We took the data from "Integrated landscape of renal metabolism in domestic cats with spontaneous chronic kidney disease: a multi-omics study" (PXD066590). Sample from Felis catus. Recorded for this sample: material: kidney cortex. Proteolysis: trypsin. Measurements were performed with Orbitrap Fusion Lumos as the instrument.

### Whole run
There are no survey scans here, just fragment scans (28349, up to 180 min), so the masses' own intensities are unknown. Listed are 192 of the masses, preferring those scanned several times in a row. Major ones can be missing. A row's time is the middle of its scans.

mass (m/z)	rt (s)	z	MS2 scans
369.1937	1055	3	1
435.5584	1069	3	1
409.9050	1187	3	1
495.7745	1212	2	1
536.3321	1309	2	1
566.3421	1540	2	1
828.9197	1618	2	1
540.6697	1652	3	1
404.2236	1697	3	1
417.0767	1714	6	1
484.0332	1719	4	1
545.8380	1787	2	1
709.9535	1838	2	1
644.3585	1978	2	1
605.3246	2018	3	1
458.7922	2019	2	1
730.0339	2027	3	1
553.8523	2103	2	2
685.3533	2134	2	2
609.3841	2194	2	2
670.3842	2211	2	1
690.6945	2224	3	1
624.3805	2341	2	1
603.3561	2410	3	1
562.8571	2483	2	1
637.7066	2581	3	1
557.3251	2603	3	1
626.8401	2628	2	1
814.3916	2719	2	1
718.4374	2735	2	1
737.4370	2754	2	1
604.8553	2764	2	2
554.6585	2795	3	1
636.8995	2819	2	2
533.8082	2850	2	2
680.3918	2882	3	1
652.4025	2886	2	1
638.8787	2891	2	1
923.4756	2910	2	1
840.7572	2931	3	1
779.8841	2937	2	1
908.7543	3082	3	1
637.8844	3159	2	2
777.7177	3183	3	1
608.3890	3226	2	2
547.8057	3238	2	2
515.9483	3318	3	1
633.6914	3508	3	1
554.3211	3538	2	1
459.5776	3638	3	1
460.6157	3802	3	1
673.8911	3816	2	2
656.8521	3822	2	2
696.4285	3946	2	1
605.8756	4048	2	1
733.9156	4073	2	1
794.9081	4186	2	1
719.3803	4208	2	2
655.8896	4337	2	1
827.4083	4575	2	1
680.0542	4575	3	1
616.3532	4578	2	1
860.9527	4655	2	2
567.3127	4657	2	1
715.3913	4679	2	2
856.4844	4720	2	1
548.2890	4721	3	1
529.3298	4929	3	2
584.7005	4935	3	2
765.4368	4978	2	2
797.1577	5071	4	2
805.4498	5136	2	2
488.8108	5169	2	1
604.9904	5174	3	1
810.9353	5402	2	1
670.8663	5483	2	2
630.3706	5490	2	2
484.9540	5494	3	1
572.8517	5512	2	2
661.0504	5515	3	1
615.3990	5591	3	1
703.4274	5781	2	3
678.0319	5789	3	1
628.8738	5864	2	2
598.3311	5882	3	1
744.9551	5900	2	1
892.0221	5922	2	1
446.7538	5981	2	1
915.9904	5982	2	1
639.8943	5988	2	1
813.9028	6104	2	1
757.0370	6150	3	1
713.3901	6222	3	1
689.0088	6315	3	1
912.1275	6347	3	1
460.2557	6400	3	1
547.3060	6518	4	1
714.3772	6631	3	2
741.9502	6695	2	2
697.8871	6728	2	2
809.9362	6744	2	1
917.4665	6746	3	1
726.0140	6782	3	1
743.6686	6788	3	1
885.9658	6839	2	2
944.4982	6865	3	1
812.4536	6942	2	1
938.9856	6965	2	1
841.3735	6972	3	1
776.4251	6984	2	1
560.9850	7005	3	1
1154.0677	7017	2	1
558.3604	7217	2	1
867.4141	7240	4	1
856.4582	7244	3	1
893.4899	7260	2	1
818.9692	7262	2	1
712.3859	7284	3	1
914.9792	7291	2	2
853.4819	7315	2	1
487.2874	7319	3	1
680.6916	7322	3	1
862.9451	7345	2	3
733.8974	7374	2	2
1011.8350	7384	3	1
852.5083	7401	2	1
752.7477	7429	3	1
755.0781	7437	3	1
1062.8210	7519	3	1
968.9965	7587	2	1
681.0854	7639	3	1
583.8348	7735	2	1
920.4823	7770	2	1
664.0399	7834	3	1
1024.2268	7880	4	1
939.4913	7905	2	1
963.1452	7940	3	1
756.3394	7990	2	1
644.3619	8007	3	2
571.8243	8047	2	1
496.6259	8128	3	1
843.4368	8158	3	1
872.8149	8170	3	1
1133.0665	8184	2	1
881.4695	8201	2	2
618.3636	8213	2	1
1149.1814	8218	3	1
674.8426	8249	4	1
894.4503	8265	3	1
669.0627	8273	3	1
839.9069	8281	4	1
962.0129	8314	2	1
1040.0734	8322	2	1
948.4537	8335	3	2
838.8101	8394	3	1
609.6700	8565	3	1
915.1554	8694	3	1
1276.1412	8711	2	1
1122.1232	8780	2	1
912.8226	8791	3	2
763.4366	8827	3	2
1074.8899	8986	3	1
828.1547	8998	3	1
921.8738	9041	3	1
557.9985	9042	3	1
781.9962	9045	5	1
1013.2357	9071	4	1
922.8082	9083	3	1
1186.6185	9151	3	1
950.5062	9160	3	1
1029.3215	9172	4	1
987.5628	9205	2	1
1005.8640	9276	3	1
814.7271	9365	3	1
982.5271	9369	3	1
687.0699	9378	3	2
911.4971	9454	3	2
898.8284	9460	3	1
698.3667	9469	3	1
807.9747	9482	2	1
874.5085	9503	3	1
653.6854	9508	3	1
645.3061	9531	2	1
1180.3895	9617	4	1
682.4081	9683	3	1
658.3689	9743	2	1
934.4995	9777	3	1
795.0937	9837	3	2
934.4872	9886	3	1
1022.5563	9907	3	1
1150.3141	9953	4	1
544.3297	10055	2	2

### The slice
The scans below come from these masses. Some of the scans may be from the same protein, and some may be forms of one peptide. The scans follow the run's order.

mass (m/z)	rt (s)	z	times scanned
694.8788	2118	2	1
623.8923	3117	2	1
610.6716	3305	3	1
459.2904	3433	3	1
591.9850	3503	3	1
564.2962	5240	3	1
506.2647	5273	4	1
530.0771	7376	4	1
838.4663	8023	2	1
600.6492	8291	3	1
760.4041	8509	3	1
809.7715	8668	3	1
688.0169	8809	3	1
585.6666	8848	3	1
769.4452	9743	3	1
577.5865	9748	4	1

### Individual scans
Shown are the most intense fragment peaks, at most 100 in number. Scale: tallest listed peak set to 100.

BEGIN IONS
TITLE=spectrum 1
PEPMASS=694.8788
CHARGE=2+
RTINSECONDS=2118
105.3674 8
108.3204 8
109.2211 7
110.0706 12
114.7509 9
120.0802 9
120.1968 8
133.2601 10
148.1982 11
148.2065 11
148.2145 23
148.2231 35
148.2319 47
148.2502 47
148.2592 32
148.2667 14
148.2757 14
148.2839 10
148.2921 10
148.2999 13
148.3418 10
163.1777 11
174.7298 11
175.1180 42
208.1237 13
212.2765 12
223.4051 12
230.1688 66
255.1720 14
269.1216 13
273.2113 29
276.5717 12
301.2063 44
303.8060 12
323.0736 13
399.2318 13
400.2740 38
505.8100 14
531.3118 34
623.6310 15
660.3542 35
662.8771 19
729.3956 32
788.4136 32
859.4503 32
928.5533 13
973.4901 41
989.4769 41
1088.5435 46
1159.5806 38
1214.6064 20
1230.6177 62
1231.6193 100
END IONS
Ion assignments: y1 175.1180 | tag ion 230.1688 | a1 273.2113 | b1 301.2063 | y3-NH3 399.2318 | b2 400.2740 | b3 531.3118 | b4 660.3542 | y6 729.3956 | b5 788.4136 | b6 859.4503 | b7 973.4901 | y8 989.4769 | y9 1088.5435
Leading candidate: [TMT6plex]-AVMEQANLQR 0.99

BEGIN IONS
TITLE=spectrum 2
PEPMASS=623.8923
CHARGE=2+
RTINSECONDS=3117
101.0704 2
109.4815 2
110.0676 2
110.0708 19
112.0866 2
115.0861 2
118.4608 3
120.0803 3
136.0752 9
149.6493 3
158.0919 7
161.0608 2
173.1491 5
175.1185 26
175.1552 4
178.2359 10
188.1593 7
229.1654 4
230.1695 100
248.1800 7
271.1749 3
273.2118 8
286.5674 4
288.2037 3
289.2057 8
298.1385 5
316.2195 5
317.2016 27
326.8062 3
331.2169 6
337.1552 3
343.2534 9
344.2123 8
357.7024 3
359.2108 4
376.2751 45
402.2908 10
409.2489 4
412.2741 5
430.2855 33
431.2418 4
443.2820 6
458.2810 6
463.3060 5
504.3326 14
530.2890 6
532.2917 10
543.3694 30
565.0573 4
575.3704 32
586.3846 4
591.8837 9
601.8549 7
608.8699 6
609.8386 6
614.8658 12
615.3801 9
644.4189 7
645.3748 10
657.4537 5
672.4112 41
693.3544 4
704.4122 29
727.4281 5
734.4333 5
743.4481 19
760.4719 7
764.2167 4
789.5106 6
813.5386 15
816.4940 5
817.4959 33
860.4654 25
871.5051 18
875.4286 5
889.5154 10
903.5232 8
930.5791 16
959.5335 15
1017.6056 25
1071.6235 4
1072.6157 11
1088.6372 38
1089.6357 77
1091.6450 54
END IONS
Ion assignments: immonium Q 101.0704 | tag ion 230.1695 | a1 289.2057 | b1 317.2016 | y1 376.2751 | a2 402.2908 | y5(2+) 409.2489 | b2-H2O 412.2741 | b2 430.2855 | y2 504.3326 | b3 543.3694 | y3 575.3704 | parent-NH3(2+) 615.3801 | a4 644.4189 | b4 672.4112 | y4 704.4122 | b5 743.4481 | y5 817.4959 | b6 871.5051 | y6 930.5791
Leading candidate: [TMT6plex]-SLLEAQK[TMT6plex] 0.85; alternatively [TMT6plex]-SILEAQK[TMT6plex] 0.10

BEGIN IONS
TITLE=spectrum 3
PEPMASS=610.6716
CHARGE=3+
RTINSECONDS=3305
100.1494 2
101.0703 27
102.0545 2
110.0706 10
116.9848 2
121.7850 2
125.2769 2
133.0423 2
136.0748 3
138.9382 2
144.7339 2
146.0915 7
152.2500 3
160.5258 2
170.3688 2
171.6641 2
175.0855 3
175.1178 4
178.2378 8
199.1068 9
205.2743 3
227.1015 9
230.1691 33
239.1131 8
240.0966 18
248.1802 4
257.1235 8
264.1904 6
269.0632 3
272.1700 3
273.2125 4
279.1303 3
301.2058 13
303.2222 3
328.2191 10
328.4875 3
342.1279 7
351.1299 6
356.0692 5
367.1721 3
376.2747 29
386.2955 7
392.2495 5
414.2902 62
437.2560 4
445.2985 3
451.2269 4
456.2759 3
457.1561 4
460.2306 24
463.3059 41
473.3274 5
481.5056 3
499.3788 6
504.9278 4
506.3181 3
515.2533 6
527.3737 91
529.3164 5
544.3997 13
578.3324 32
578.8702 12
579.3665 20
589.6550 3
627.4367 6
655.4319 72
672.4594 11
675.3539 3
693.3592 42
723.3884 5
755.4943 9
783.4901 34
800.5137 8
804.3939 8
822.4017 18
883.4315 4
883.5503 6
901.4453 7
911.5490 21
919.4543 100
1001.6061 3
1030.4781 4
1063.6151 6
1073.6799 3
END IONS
Ion assignments: immonium Q 101.0703 | immonium E 102.0545 | internal-PE-CO 199.1068 | internal-PE 227.1015 | tag ion 230.1691 | internal-QQ 257.1235 | a1 273.2125 | b1 301.2058 | internal-PED 342.1279 | y1 376.2747 | a2 386.2955 | b2 414.2902 | y2-H2O 445.2985 | y6-H2O(2+) 451.2269 | internal-PEDD 457.1561 | y6(2+) 460.2306 | y2 463.3059 | a3 499.3788 | y7-H2O(2+) 515.2533 | b3 527.3737 | y3 578.3324 | a4 627.4367 | b4 655.4319 | y4-H2O 675.3539 | y4 693.3592 | a5 755.4943 | b5 783.4901 | y5-H2O 804.3939 | y5 822.4017 | a6 883.5503 | y6-H2O 901.4453 | b6 911.5490 | y6 919.4543 | y7-NH3 1030.4781
Leading candidate: [TMT6plex]-ALLQQQPEDDSK[TMT6plex] 0.99

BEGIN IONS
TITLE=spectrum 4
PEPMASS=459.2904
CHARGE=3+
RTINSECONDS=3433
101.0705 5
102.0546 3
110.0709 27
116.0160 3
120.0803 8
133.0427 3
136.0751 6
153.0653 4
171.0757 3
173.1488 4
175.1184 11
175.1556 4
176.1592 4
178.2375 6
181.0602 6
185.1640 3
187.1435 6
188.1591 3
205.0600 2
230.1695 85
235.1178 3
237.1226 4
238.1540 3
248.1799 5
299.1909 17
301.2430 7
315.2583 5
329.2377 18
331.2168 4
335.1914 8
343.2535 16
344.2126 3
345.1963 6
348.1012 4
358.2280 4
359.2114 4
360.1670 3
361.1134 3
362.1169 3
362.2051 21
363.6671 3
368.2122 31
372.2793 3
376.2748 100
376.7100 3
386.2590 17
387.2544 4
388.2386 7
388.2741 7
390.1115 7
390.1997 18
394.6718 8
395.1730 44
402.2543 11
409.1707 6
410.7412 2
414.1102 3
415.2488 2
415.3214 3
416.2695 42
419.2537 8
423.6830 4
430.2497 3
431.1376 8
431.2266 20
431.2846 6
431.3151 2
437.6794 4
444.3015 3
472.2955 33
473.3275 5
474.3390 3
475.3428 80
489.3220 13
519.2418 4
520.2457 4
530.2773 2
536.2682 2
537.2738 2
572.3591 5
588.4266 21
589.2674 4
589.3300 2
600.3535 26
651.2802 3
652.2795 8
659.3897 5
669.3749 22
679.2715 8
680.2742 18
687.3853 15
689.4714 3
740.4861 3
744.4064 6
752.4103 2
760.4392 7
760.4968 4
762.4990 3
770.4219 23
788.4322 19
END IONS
Ion assignments: immonium Q 101.0705 | immonium E 102.0546 | tag ion 230.1695 | a1 315.2583 | b1 343.2535 | y1 376.2748 | a2 444.3015 | b2 472.2955 | y2 475.3428 | a3 572.3591 | y3 588.4266 | b3 600.3535 | a4 659.3897 | b4-H2O 669.3749 | b4 687.3853 | y4 689.4714 | a5 760.4392 | b5-H2O 770.4219 | b5 788.4322
Leading candidate: [TMT6plex]-LEQSTIVK[TMT6plex] 0.99

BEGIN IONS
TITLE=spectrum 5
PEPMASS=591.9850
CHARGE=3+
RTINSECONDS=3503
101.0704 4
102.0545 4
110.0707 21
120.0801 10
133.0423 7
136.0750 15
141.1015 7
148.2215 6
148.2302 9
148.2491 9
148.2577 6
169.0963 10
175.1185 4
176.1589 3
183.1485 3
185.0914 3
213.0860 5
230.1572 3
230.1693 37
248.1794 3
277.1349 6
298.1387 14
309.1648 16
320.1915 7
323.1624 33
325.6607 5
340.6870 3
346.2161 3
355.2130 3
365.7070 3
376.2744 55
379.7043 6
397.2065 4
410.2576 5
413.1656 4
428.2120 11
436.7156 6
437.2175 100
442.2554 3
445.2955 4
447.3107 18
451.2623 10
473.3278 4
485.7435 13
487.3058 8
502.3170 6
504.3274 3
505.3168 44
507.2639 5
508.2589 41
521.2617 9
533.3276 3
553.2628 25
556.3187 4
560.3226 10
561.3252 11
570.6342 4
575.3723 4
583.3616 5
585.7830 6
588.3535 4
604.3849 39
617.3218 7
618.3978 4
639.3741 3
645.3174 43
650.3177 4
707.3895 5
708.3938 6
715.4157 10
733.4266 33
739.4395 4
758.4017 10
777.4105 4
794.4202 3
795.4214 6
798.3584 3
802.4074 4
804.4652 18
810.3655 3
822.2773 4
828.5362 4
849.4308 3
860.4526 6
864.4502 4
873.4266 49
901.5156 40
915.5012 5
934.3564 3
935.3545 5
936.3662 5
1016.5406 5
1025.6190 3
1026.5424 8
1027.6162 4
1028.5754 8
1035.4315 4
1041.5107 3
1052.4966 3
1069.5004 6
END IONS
Ion assignments: immonium E 102.0545 | immonium H 110.0707 | immonium Y 136.0750 | internal-PA-CO 141.1015 | internal-PA 169.0963 | internal-DP-CO 185.0914 | internal-DP 213.0860 | tag ion 230.1693 | internal-PAE 298.1387 | b3(2+) 323.1624 | y1 376.2744 | b4(2+) 379.7043 | internal-LDPA 397.2065 | internal-DPAE 413.1656 | b5-H2O(2+) 428.2120 | b5(2+) 437.2175 | y6-H2O(2+) 442.2554 | y6(2+) 451.2623 | b6(2+) 485.7435 | y2-H2O 487.3058 | y2 505.3168 | b2 508.2589 | b7(2+) 521.2617 | b8(2+) 585.7830 | y3 604.3849 | a3 617.3218 | b3 645.3174 | y4-H2O 715.4157 | y4 733.4266 | b4 758.4017 | y5 804.4652 | b5 873.4266 | y6 901.5156 | y7 1016.5406 | b7 1041.5107
Leading candidate: [TMT6plex]-YDHLDPAEVEK[TMT6plex] 0.99

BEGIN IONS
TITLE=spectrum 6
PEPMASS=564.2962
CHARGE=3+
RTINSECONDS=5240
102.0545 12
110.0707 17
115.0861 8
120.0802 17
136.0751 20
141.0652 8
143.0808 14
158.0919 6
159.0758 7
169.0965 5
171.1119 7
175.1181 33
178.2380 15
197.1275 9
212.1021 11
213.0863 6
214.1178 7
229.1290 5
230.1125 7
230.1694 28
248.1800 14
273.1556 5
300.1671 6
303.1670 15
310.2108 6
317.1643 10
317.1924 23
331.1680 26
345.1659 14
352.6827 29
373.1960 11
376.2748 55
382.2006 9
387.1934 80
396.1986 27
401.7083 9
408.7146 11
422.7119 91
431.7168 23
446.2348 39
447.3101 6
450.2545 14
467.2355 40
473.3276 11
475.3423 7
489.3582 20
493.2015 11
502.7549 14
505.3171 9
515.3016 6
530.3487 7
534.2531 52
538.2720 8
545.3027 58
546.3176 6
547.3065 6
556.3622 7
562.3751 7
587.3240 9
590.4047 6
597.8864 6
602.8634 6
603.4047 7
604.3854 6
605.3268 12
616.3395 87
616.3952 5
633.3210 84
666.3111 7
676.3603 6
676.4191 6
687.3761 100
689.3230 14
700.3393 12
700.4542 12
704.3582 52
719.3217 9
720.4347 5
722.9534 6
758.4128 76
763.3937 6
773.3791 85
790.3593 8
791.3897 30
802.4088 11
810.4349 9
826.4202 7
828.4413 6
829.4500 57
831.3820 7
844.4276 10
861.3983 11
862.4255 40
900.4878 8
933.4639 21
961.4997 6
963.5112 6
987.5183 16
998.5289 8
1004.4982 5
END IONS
Ion assignments: immonium E 102.0545 | internal-AA-CO 115.0861 | internal-AS-H2O 141.0652 | internal-AA 143.0808 | y1-NH3 158.0919 | internal-AS 159.0758 | internal-VA 171.1119 | y1 175.1181 | internal-ASA-H2O 212.1021 | internal-AAA 214.1178 | y2-NH3 229.1290 | internal-ASA 230.1125 | tag ion 230.1694 | y5(2+) 273.1556 | y3-NH3 300.1671 | y3 317.1924 | y4 446.2348 | b3 534.2531 | y5 545.3027 | a4 605.3268 | y6 616.3395 | b4 633.3210 | a5 676.3603 | y7 687.3761 | b5 704.3582 | y8 758.4128 | a6 763.3937 | b6-H2O 773.3791 | b6 791.3897 | y9 829.4500 | b7 862.4255 | y10 900.4878 | b8 933.4639 | y11 987.5183 | b9 1004.4982
Leading candidate: [TMT6plex]-C[Carbamidomethyl]SGVASAAAAAVEAAR 0.99

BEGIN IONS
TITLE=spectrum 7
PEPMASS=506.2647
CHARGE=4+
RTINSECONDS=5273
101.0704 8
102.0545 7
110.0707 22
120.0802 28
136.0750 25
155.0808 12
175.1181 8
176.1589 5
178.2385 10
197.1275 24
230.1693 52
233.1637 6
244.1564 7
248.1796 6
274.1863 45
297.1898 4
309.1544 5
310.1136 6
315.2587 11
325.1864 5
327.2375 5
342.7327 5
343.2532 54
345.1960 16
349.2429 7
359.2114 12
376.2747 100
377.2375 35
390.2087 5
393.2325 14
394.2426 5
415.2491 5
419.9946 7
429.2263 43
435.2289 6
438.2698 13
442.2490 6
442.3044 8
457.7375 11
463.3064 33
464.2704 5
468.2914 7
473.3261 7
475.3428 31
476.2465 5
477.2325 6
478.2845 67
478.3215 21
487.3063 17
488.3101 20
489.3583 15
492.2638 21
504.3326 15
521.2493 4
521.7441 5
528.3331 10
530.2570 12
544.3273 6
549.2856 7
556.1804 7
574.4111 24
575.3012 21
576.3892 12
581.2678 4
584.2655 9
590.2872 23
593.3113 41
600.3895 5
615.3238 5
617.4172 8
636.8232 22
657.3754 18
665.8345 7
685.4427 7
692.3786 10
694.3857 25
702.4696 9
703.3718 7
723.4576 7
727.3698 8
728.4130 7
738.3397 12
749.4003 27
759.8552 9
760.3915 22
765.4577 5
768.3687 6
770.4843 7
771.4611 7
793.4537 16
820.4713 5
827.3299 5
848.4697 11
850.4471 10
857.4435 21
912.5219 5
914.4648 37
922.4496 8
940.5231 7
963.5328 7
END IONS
Ion assignments: immonium Q 101.0704 | immonium H 110.0707 | immonium F 120.0802 | tag ion 230.1693 | y2-NH3(2+) 244.1564 | internal-HGD 310.1136 | b1 345.1960 | y1 376.2747 | a2 464.2704 | y2-NH3 487.3063 | b2 492.2638 | y2 504.3326 | y7-H2O(2+) 521.2493 | y7-NH3(2+) 521.7441 | y7(2+) 530.2570 | b3-H2O 575.3012 | b3 593.3113 | b10(2+) 636.8232 | y10(2+) 665.8345 | b4 692.3786 | b12(2+) 759.8552 | b6 850.4471 | y6 922.4496 | b7 963.5328
Leading candidate: [TMT6plex]-DFTVSALHGDMDQK[TMT6plex] 0.99

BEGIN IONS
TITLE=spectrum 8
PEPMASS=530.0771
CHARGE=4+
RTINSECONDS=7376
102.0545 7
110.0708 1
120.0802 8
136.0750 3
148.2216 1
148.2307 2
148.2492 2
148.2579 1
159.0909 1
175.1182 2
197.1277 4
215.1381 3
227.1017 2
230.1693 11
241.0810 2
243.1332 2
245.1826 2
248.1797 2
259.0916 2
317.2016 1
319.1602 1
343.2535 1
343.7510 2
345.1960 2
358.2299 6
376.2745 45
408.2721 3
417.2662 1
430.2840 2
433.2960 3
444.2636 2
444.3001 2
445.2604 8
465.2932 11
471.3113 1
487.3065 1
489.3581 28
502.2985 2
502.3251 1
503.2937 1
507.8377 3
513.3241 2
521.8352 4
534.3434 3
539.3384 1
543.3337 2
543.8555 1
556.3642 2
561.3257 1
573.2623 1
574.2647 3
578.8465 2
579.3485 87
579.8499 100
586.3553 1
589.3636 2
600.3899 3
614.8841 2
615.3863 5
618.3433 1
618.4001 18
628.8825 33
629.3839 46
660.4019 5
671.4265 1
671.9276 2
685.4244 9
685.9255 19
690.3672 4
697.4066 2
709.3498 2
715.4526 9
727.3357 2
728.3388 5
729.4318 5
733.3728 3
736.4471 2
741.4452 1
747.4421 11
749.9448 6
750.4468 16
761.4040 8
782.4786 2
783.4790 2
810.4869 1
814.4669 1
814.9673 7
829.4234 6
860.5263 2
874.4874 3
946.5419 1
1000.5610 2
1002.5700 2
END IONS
Ion assignments: immonium E 102.0545 | internal-LE-CO 215.1381 | tag ion 230.1693 | internal-EE-H2O 241.0810 | internal-LE 243.1332 | y2(2+) 245.1826 | internal-EE 259.0916 | b2(2+) 343.7510 | y1 376.2745 | b3(2+) 408.2721 | b4(2+) 465.2932 | internal-K[TMT6plex]E 487.3065 | y2 489.3581 | b5-NH3(2+) 513.3241 | b5(2+) 521.8352 | b6(2+) 579.3485 | b6(2+) M+1 579.8499 | y3-H2O 600.3899 | y3 618.4001 | b7(2+) 628.8825 | b7(2+) M+1 629.3839 | b8(2+) 685.4244 | b8(2+) M+1 685.9255 | y4-H2O 729.4318 | y4 747.4421 | b9(2+) 749.9448 | b9(2+) M+1 750.4468 | b10(2+) 814.4669 | b10(2+) M+1 814.9673 | y5 860.5263
Leading candidate: [TMT6plex]-VK[TMT6plex]ENIDVLEELK[TMT6plex] isolated at M+1 0.99

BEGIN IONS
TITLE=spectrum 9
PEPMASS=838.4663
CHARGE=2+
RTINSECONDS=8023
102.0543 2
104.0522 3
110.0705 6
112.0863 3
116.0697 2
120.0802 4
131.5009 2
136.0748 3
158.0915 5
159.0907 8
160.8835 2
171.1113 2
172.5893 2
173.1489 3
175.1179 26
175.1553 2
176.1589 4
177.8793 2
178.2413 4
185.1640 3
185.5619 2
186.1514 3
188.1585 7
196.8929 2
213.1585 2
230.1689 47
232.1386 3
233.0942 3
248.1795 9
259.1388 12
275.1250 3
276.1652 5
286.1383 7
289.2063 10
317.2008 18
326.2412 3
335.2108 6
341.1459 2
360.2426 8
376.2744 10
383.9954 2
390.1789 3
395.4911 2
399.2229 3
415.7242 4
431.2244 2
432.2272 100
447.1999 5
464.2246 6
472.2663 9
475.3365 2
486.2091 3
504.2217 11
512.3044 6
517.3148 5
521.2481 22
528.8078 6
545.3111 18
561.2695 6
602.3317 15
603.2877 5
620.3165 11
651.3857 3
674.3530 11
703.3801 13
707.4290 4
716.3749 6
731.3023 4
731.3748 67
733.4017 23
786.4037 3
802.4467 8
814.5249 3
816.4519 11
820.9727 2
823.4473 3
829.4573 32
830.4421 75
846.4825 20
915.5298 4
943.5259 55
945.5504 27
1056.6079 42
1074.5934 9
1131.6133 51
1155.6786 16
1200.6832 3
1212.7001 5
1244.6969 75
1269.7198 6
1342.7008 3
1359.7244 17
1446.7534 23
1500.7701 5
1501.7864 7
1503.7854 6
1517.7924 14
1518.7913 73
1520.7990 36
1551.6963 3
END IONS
Ion assignments: immonium E 102.0543 | immonium M 104.0522 | immonium R-NH3 112.0863 | y1-NH3 158.0915 | internal-IG 171.1113 | y1 175.1179 | internal-VI-CO 185.1640 | internal-VI 213.1585 | tag ion 230.1689 | internal-MT 233.0942 | y2-NH3 259.1388 | y2 276.1652 | internal-DIG 286.1383 | a1 289.2063 | b1 317.2008 | internal-VIL 326.2412 | y3-NH3 390.1789 | internal-IGEV 399.2229 | b2 432.2272 | y4-NH3 447.1999 | y4 464.2246 | y5-NH3 504.2217 | a3 517.3148 | y5 521.2481 | b3 545.3111 | b4 602.3317 | y6-NH3 603.2877 | y6 620.3165 | a5 703.3801 | y7-NH3 716.3749 | b5 731.3748 | y7 733.4017 | a6 802.4467 | parent-H2O(2+) 829.4573 | b6 830.4421 | y8 846.4825 | a7 915.5298 | b7 943.5259 | y9 945.5504 | b8 1056.6079 | y10 1074.5934 | y11 1131.6133 | b9 1155.6786 | b10 1212.7001 | y12 1244.6969 | b11 1269.7198 | y13-NH3 1342.7008 | y13 1359.7244
Leading candidate: [TMT6plex]-SDIGEVILVGGMTR 0.99

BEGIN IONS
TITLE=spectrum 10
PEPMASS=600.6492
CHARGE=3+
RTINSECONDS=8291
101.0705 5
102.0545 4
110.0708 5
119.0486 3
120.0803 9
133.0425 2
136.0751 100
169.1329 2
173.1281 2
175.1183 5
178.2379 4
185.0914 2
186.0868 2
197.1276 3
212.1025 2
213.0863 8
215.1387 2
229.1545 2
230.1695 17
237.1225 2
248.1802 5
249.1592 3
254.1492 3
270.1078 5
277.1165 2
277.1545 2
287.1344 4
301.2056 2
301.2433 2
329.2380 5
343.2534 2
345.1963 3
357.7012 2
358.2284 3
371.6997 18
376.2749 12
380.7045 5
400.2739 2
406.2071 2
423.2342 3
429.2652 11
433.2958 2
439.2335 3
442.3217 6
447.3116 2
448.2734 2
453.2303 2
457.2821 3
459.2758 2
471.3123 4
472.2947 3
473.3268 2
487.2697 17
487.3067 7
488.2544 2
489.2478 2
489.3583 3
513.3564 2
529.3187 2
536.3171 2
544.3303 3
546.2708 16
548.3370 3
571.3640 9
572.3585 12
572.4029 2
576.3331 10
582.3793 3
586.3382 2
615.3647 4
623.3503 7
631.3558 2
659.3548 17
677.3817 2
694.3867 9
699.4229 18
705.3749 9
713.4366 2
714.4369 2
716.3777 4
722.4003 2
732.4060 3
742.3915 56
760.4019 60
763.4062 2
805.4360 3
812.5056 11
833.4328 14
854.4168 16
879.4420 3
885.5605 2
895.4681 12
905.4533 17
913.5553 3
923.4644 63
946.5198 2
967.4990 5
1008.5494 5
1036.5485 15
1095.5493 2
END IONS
Ion assignments: immonium Q 101.0705 | immonium E 102.0545 | immonium F 120.0803 | immonium C(cam) 133.0425 | y1 175.1183 | tag ion 230.1695 | b1 301.2056 | y3-NH3 406.2071 | y3 423.2342 | b2 429.2652 | y4 536.3171 | a3 548.3370 | b3 576.3331 | y5 623.3503 | a4 677.3817 | y6 694.3867 | b4 705.3749 | a5 805.4360 | b5 833.4328 | y7 854.4168 | b6 946.5198 | y8 967.4990 | y9 1095.5493
Leading candidate: [TMT6plex]-AQFEQLC[Carbamidomethyl]ASLFTR 0.90

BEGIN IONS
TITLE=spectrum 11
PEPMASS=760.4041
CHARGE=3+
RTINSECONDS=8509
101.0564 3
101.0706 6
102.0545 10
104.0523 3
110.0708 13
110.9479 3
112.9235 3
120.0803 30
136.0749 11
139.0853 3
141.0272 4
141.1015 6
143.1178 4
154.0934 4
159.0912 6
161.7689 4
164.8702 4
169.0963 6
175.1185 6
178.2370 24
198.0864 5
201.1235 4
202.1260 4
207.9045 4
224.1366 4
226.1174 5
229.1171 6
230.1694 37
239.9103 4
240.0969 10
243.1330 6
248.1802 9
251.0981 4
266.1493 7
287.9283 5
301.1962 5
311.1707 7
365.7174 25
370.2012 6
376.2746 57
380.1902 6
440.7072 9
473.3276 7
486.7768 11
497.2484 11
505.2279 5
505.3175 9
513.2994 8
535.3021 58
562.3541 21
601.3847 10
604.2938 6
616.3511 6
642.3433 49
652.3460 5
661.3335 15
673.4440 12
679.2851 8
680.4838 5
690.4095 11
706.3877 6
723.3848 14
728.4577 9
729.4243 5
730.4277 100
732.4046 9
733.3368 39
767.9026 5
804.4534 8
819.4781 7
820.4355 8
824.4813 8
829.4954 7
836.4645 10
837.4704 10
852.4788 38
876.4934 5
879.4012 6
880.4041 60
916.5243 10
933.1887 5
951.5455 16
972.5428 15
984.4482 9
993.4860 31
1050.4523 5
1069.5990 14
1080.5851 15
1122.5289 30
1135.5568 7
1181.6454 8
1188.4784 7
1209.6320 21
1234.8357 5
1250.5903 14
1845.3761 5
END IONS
Ion assignments: immonium Q 101.0706 | immonium E 102.0545 | immonium F 120.0803 | tag ion 230.1694 | y4(2+) 365.7174 | y1 376.2746 | b2 505.2279 | y2 505.3175 | b3 604.2938 | y3-NH3 616.3511 | y4 730.4277 | b4 733.3368 | y5 829.4954 | b5 880.4041 | y6 916.5243 | b6 993.4860 | b7 1122.5289 | b8 1250.5903
Leading candidate: [TMT6plex]-DC[Carbamidomethyl]VEFIEQLSVPQEK[TMT6plex] 0.99

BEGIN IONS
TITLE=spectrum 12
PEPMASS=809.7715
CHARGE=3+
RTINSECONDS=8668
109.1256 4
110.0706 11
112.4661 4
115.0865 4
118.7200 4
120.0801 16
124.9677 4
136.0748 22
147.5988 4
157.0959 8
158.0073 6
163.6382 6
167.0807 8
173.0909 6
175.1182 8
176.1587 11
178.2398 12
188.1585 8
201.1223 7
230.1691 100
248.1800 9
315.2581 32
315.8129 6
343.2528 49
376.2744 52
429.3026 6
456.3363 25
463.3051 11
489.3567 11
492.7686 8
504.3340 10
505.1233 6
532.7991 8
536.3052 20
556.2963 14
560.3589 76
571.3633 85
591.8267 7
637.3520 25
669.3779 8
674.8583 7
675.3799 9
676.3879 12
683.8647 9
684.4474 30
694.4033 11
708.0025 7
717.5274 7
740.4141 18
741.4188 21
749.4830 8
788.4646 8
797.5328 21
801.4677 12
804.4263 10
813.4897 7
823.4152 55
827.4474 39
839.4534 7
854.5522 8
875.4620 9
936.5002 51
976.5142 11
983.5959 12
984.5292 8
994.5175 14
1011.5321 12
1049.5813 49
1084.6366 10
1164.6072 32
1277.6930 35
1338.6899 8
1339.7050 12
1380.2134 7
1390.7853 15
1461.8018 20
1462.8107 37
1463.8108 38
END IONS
Ion assignments: immonium Y 136.0748 | tag ion 230.1691 | y1 376.2744 | y2 463.3051 | b2 556.2963 | y3 560.3589 | b3 669.3779 | y4 675.3799 | b4 740.4141 | y5 804.4263 | b5 827.4474 | y6 875.4620 | y16(2+) 936.5002 | y7 976.5142 | b7 1011.5321
Leading candidate: [TMT6plex]-YYIASPSVLDITAEDPSK[TMT6plex] 0.99
Probably co-isolated: [TMT6plex]-ILDILGETC[Carbamidomethyl]K[TMT6plex] (2+, m/z 810.48): b2 456.3363 | y2 536.3052 | b3 571.3633 | y3 637.3520 | b4 684.4474 | b5 797.5328 | y5 823.4152 | b6 854.5522 | b7 983.5959 | y7 1049.5813 | b8 1084.6366 | y8 1164.6072 | y9 1277.6930

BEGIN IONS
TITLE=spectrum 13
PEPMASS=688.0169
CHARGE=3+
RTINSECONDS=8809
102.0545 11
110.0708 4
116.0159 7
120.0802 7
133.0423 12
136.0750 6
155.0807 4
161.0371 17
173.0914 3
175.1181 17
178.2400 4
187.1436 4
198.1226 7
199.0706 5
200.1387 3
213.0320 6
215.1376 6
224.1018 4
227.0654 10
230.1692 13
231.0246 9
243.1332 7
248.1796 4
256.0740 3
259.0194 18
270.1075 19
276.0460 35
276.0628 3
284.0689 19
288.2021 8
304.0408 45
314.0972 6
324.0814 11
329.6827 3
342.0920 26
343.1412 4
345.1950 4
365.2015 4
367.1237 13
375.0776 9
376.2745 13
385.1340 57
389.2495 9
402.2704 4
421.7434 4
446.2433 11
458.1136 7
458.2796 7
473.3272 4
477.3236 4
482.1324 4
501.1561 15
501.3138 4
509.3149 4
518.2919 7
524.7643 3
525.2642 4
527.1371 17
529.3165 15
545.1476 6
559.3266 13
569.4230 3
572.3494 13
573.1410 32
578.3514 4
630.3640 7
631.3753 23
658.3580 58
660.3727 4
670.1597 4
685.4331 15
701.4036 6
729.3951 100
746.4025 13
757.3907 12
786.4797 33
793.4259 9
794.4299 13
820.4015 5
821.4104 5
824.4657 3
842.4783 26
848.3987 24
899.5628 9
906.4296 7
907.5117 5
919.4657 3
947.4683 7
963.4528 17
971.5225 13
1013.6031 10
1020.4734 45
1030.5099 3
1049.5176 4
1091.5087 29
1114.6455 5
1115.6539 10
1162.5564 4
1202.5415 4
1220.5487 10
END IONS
Ion assignments: immonium E 102.0545 | immonium C(cam) 133.0423 | y1 175.1181 | tag ion 230.1692 | y2 288.2021 | b1 345.1950 | y3 389.2495 | b2 458.2796 | y4 518.2919 | b3 529.3165 | a4 630.3640 | y5 631.3753 | b4 658.3580 | a5 701.4036 | b5 729.3951 | y6 746.4025 | b6-H2O 824.4657 | b6 842.4783 | y7 906.4296 | y8 963.4528 | b7 971.5225 | y9 1020.4734 | y10 1091.5087 | y11-H2O 1202.5415 | y11 1220.5487
Leading candidate: [TMT6plex]-DLAEALEAGGC[Carbamidomethyl]DLETLR 0.99

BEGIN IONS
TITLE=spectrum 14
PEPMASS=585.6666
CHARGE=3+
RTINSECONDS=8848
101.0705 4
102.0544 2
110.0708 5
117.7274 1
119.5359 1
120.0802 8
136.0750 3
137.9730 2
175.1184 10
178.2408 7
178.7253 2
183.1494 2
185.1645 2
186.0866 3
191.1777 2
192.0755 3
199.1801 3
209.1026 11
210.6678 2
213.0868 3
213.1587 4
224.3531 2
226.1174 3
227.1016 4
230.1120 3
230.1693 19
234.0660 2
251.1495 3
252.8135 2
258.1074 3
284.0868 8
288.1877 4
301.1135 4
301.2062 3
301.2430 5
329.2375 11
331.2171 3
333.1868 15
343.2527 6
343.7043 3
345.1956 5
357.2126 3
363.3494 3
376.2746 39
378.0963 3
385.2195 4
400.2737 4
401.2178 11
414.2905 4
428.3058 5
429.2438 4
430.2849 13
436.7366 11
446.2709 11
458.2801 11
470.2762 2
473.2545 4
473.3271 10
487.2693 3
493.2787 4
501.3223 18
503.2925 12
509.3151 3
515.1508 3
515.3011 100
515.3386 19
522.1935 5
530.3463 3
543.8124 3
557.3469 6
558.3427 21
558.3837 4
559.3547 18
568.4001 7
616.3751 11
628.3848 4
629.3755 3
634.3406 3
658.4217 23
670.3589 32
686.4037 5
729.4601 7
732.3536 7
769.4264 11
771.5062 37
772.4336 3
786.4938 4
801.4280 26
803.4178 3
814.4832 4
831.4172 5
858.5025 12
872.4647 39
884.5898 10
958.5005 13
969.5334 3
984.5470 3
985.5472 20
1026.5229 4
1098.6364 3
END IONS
Ion assignments: immonium Q 101.0705 | immonium E 102.0544 | y1 175.1184 | tag ion 230.1693 | b1 345.1956 | y3-NH3 385.2195 | a2 430.2849 | b2 458.2801 | y4 503.2925 | y5 616.3751 | b4 670.3589 | y6 729.4601 | b5 769.4264 | y7 858.5025 | y8-NH3 969.5334 | b7 1026.5229
Leading candidate: [TMT6plex]-DLPDVQELITQVR 0.98
Probably co-isolated: [TMT6plex]-TVAGQDAIIVLLGTR (3+, m/z 586.02): y3 333.1868 | y4 446.2709 | b3 501.3223 | b4 558.3427 | y5 559.3547 | y6 658.4217 | b5 686.4037 | y7 771.5062 | b6 801.4280 | b7 872.4647 | y8 884.5898 | b8 985.5472 | b9 1098.6364

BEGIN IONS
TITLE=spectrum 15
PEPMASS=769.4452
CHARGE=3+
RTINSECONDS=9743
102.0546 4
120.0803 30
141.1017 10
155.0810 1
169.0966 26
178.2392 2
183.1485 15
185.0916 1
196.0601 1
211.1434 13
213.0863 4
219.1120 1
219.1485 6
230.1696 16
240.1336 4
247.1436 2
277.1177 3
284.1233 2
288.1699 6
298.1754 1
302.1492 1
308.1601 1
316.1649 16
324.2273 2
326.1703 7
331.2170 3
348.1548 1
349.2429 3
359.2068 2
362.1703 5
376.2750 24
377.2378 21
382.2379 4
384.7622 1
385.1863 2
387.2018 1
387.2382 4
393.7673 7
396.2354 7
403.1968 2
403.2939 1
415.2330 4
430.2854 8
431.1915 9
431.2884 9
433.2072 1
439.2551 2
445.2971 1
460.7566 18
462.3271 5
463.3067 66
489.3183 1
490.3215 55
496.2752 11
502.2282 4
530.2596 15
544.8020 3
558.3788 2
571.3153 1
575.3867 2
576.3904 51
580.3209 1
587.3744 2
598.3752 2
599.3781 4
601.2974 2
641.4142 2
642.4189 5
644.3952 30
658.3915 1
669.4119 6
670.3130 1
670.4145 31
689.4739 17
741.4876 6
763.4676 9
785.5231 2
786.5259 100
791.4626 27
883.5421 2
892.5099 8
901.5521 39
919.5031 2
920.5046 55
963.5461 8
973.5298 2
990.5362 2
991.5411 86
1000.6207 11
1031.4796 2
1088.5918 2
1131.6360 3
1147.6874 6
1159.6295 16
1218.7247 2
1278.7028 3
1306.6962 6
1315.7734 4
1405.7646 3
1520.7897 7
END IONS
Ion assignments: immonium E 102.0546 | immonium F 120.0803 | internal-AP-CO 141.1017 | internal-PG 155.0810 | internal-AP 169.0966 | internal-LP-CO 183.1485 | internal-DP-CO 185.0916 | internal-LP 211.1434 | internal-DP 213.0863 | internal-AF 219.1120 | internal-FV-CO 219.1485 | tag ion 230.1696 | internal-APA 240.1336 | internal-FV 247.1436 | internal-FE 277.1177 | internal-PGF 302.1492 | internal-PAF 316.1649 | internal-PLL 324.2273 | internal-DPL 326.1703 | internal-FEA 348.1548 | a1 349.2429 | internal-FVD 362.1703 | y1 376.2750 | b1 377.2378 | y5-H2O(2+) 384.7622 | internal-APAF 387.2018 | y5(2+) 393.7673 | internal-LPGF 415.2330 | internal-PGFE 431.1915 | internal-AFVD 433.2072 | internal-DPLL 439.2551 | y2-H2O 445.2971 | a2 462.3271 | y2 463.3067 | b2 490.3215 | internal-PGFEA 502.2282 | internal-PAFVD 530.2596 | y3-H2O 558.3788 | y3 576.3904 | b3 587.3744 | b4 644.3952 | y10(2+) 658.3915 | y4 689.4739 | a5 763.4676 | y5 786.5259 | b5 791.4626 | y6-H2O 883.5421 | a6 892.5099 | y6 901.5521 | b6 920.5046 | a7 963.5461 | b7-H2O 973.5298 | b7 991.5411 | y7 1000.6207 | b8 1088.5918 | a9 1131.6360 | y8 1147.6874 | b9 1159.6295 | y9 1218.7247 | a10 1278.7028 | b10 1306.6962 | y10 1315.7734 | b11 1405.7646 | b12 1520.7897
Leading candidate: [TMT6plex]-FLPGFEAPAFVDPLLSK[TMT6plex] 0.99

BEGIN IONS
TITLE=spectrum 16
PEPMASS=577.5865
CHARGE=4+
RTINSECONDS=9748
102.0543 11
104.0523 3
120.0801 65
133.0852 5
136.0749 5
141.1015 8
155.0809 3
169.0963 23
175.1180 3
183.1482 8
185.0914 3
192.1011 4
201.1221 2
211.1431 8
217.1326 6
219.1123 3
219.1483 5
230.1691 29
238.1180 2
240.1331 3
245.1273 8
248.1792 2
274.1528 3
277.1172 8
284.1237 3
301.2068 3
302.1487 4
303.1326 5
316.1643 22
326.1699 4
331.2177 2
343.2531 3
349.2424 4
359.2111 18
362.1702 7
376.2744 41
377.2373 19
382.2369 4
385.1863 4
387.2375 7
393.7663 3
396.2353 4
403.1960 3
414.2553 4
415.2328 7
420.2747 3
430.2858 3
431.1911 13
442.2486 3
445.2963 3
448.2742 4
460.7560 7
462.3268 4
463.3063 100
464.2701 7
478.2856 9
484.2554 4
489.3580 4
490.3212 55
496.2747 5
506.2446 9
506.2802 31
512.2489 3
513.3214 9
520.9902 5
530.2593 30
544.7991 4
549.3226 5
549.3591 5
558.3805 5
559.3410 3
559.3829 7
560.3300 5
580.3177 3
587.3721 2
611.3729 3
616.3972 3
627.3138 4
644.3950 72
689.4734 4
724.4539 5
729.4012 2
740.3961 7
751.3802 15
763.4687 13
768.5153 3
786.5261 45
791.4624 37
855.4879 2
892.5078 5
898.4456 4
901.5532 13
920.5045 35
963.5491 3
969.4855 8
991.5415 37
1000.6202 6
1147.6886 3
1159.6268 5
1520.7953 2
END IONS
Ion assignments: immonium E 102.0543 | immonium F 120.0801 | internal-AP-CO 141.1015 | internal-PG 155.0809 | internal-AP 169.0963 | internal-LP-CO 183.1482 | internal-LS 201.1221 | internal-LP 211.1431 | internal-AF 219.1123 | tag ion 230.1691 | internal-APA 240.1331 | internal-FE 277.1172 | internal-PGF 302.1487 | internal-PAF 316.1643 | internal-DPL 326.1699 | a1 349.2424 | internal-FVD 362.1702 | y1 376.2744 | b1 377.2373 | y5(2+) 393.7663 | internal-LPGF 415.2328 | internal-PGFE 431.1911 | y2-H2O 445.2963 | a2 462.3268 | y2 463.3063 | b2 490.3212 | internal-PAFVD 530.2593 | y3-H2O 558.3805 | a3 559.3829 | b3 587.3721 | a4 616.3972 | internal-PAFVDP 627.3138 | b4 644.3950 | y4 689.4734 | a5 763.4687 | y5-H2O 768.5153 | y5 786.5261 | b5 791.4624 | a6 892.5078 | y6 901.5532 | b6 920.5045 | a7 963.5491 | b7 991.5415 | y7 1000.6202 | y8 1147.6886 | b9 1159.6268 | b12 1520.7953
Leading candidate: [TMT6plex]-FLPGFEAPAFVDPLLSK[TMT6plex] isolated at M+1 0.99

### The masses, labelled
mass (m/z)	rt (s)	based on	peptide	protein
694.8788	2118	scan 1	[TMT6plex]-AVMEQANLQR	HSPA4L
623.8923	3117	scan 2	[TMT6plex]-SLLEAQK[TMT6plex]	TBC1D23
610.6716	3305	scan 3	[TMT6plex]-ALLQQQPEDDSK[TMT6plex]	SRP68
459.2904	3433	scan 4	[TMT6plex]-LEQSTIVK[TMT6plex]	FKBP4
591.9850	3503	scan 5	[TMT6plex]-YDHLDPAEVEK[TMT6plex]	HSPA4L
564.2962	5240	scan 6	[TMT6plex]-C[Carbamidomethyl]SGVASAAAAAVEAAR	QPRT
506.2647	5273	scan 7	[TMT6plex]-DFTVSALHGDMDQK[TMT6plex]	EIF4A2
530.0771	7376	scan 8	[TMT6plex]-VK[TMT6plex]ENIDVLEELK[TMT6plex] isolated at M+1	HPD
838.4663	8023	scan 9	[TMT6plex]-SDIGEVILVGGMTR	HSPA9
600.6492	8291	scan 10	[TMT6plex]-AQFEQLC[Carbamidomethyl]ASLFTR	HSPA4L
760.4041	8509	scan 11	[TMT6plex]-DC[Carbamidomethyl]VEFIEQLSVPQEK[TMT6plex]	TBC1D23
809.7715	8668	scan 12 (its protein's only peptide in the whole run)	[TMT6plex]-YYIASPSVLDITAEDPSK[TMT6plex]	HAT1 (rests on one peptide)
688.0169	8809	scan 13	[TMT6plex]-DLAEALEAGGC[Carbamidomethyl]DLETLR	TBC1D23
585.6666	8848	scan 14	[TMT6plex]-DLPDVQELITQVR	SRP68
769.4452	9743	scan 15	[TMT6plex]-FLPGFEAPAFVDPLLSK[TMT6plex]	HPD
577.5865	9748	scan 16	[TMT6plex]-FLPGFEAPAFVDPLLSK[TMT6plex] isolated at M+1	HPD

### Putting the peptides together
- Scans 1, 5 and 10: 3 peptides of Heat shock protein family A (Hsp70) member 4 like (HSPA4L, A0ABI7XGG8). These scans cover residues 434-446, 453-462 and 857-867 of its 970 residues.
- Scans 2, 11 and 13: 3 peptides of TBC1 domain family member 23 (TBC1D23, A0ABI7X8V8). These scans cover residues 21-37, 85-99 and 378-384 of its 652 residues.
- Scans 3 and 14: 2 peptides of Signal recognition particle subunit SRP68 (SRP68, A0ABI7XYM5). These scans cover residues 574-585 and 678-690 of its 795 residues.
- Scans 8, 15 and 16: 2 peptides of 4-hydroxyphenylpyruvate dioxygenase (HPD, A0ABI7Z1G3). These scans cover residues 156-172 and 310-321 of its 393 residues.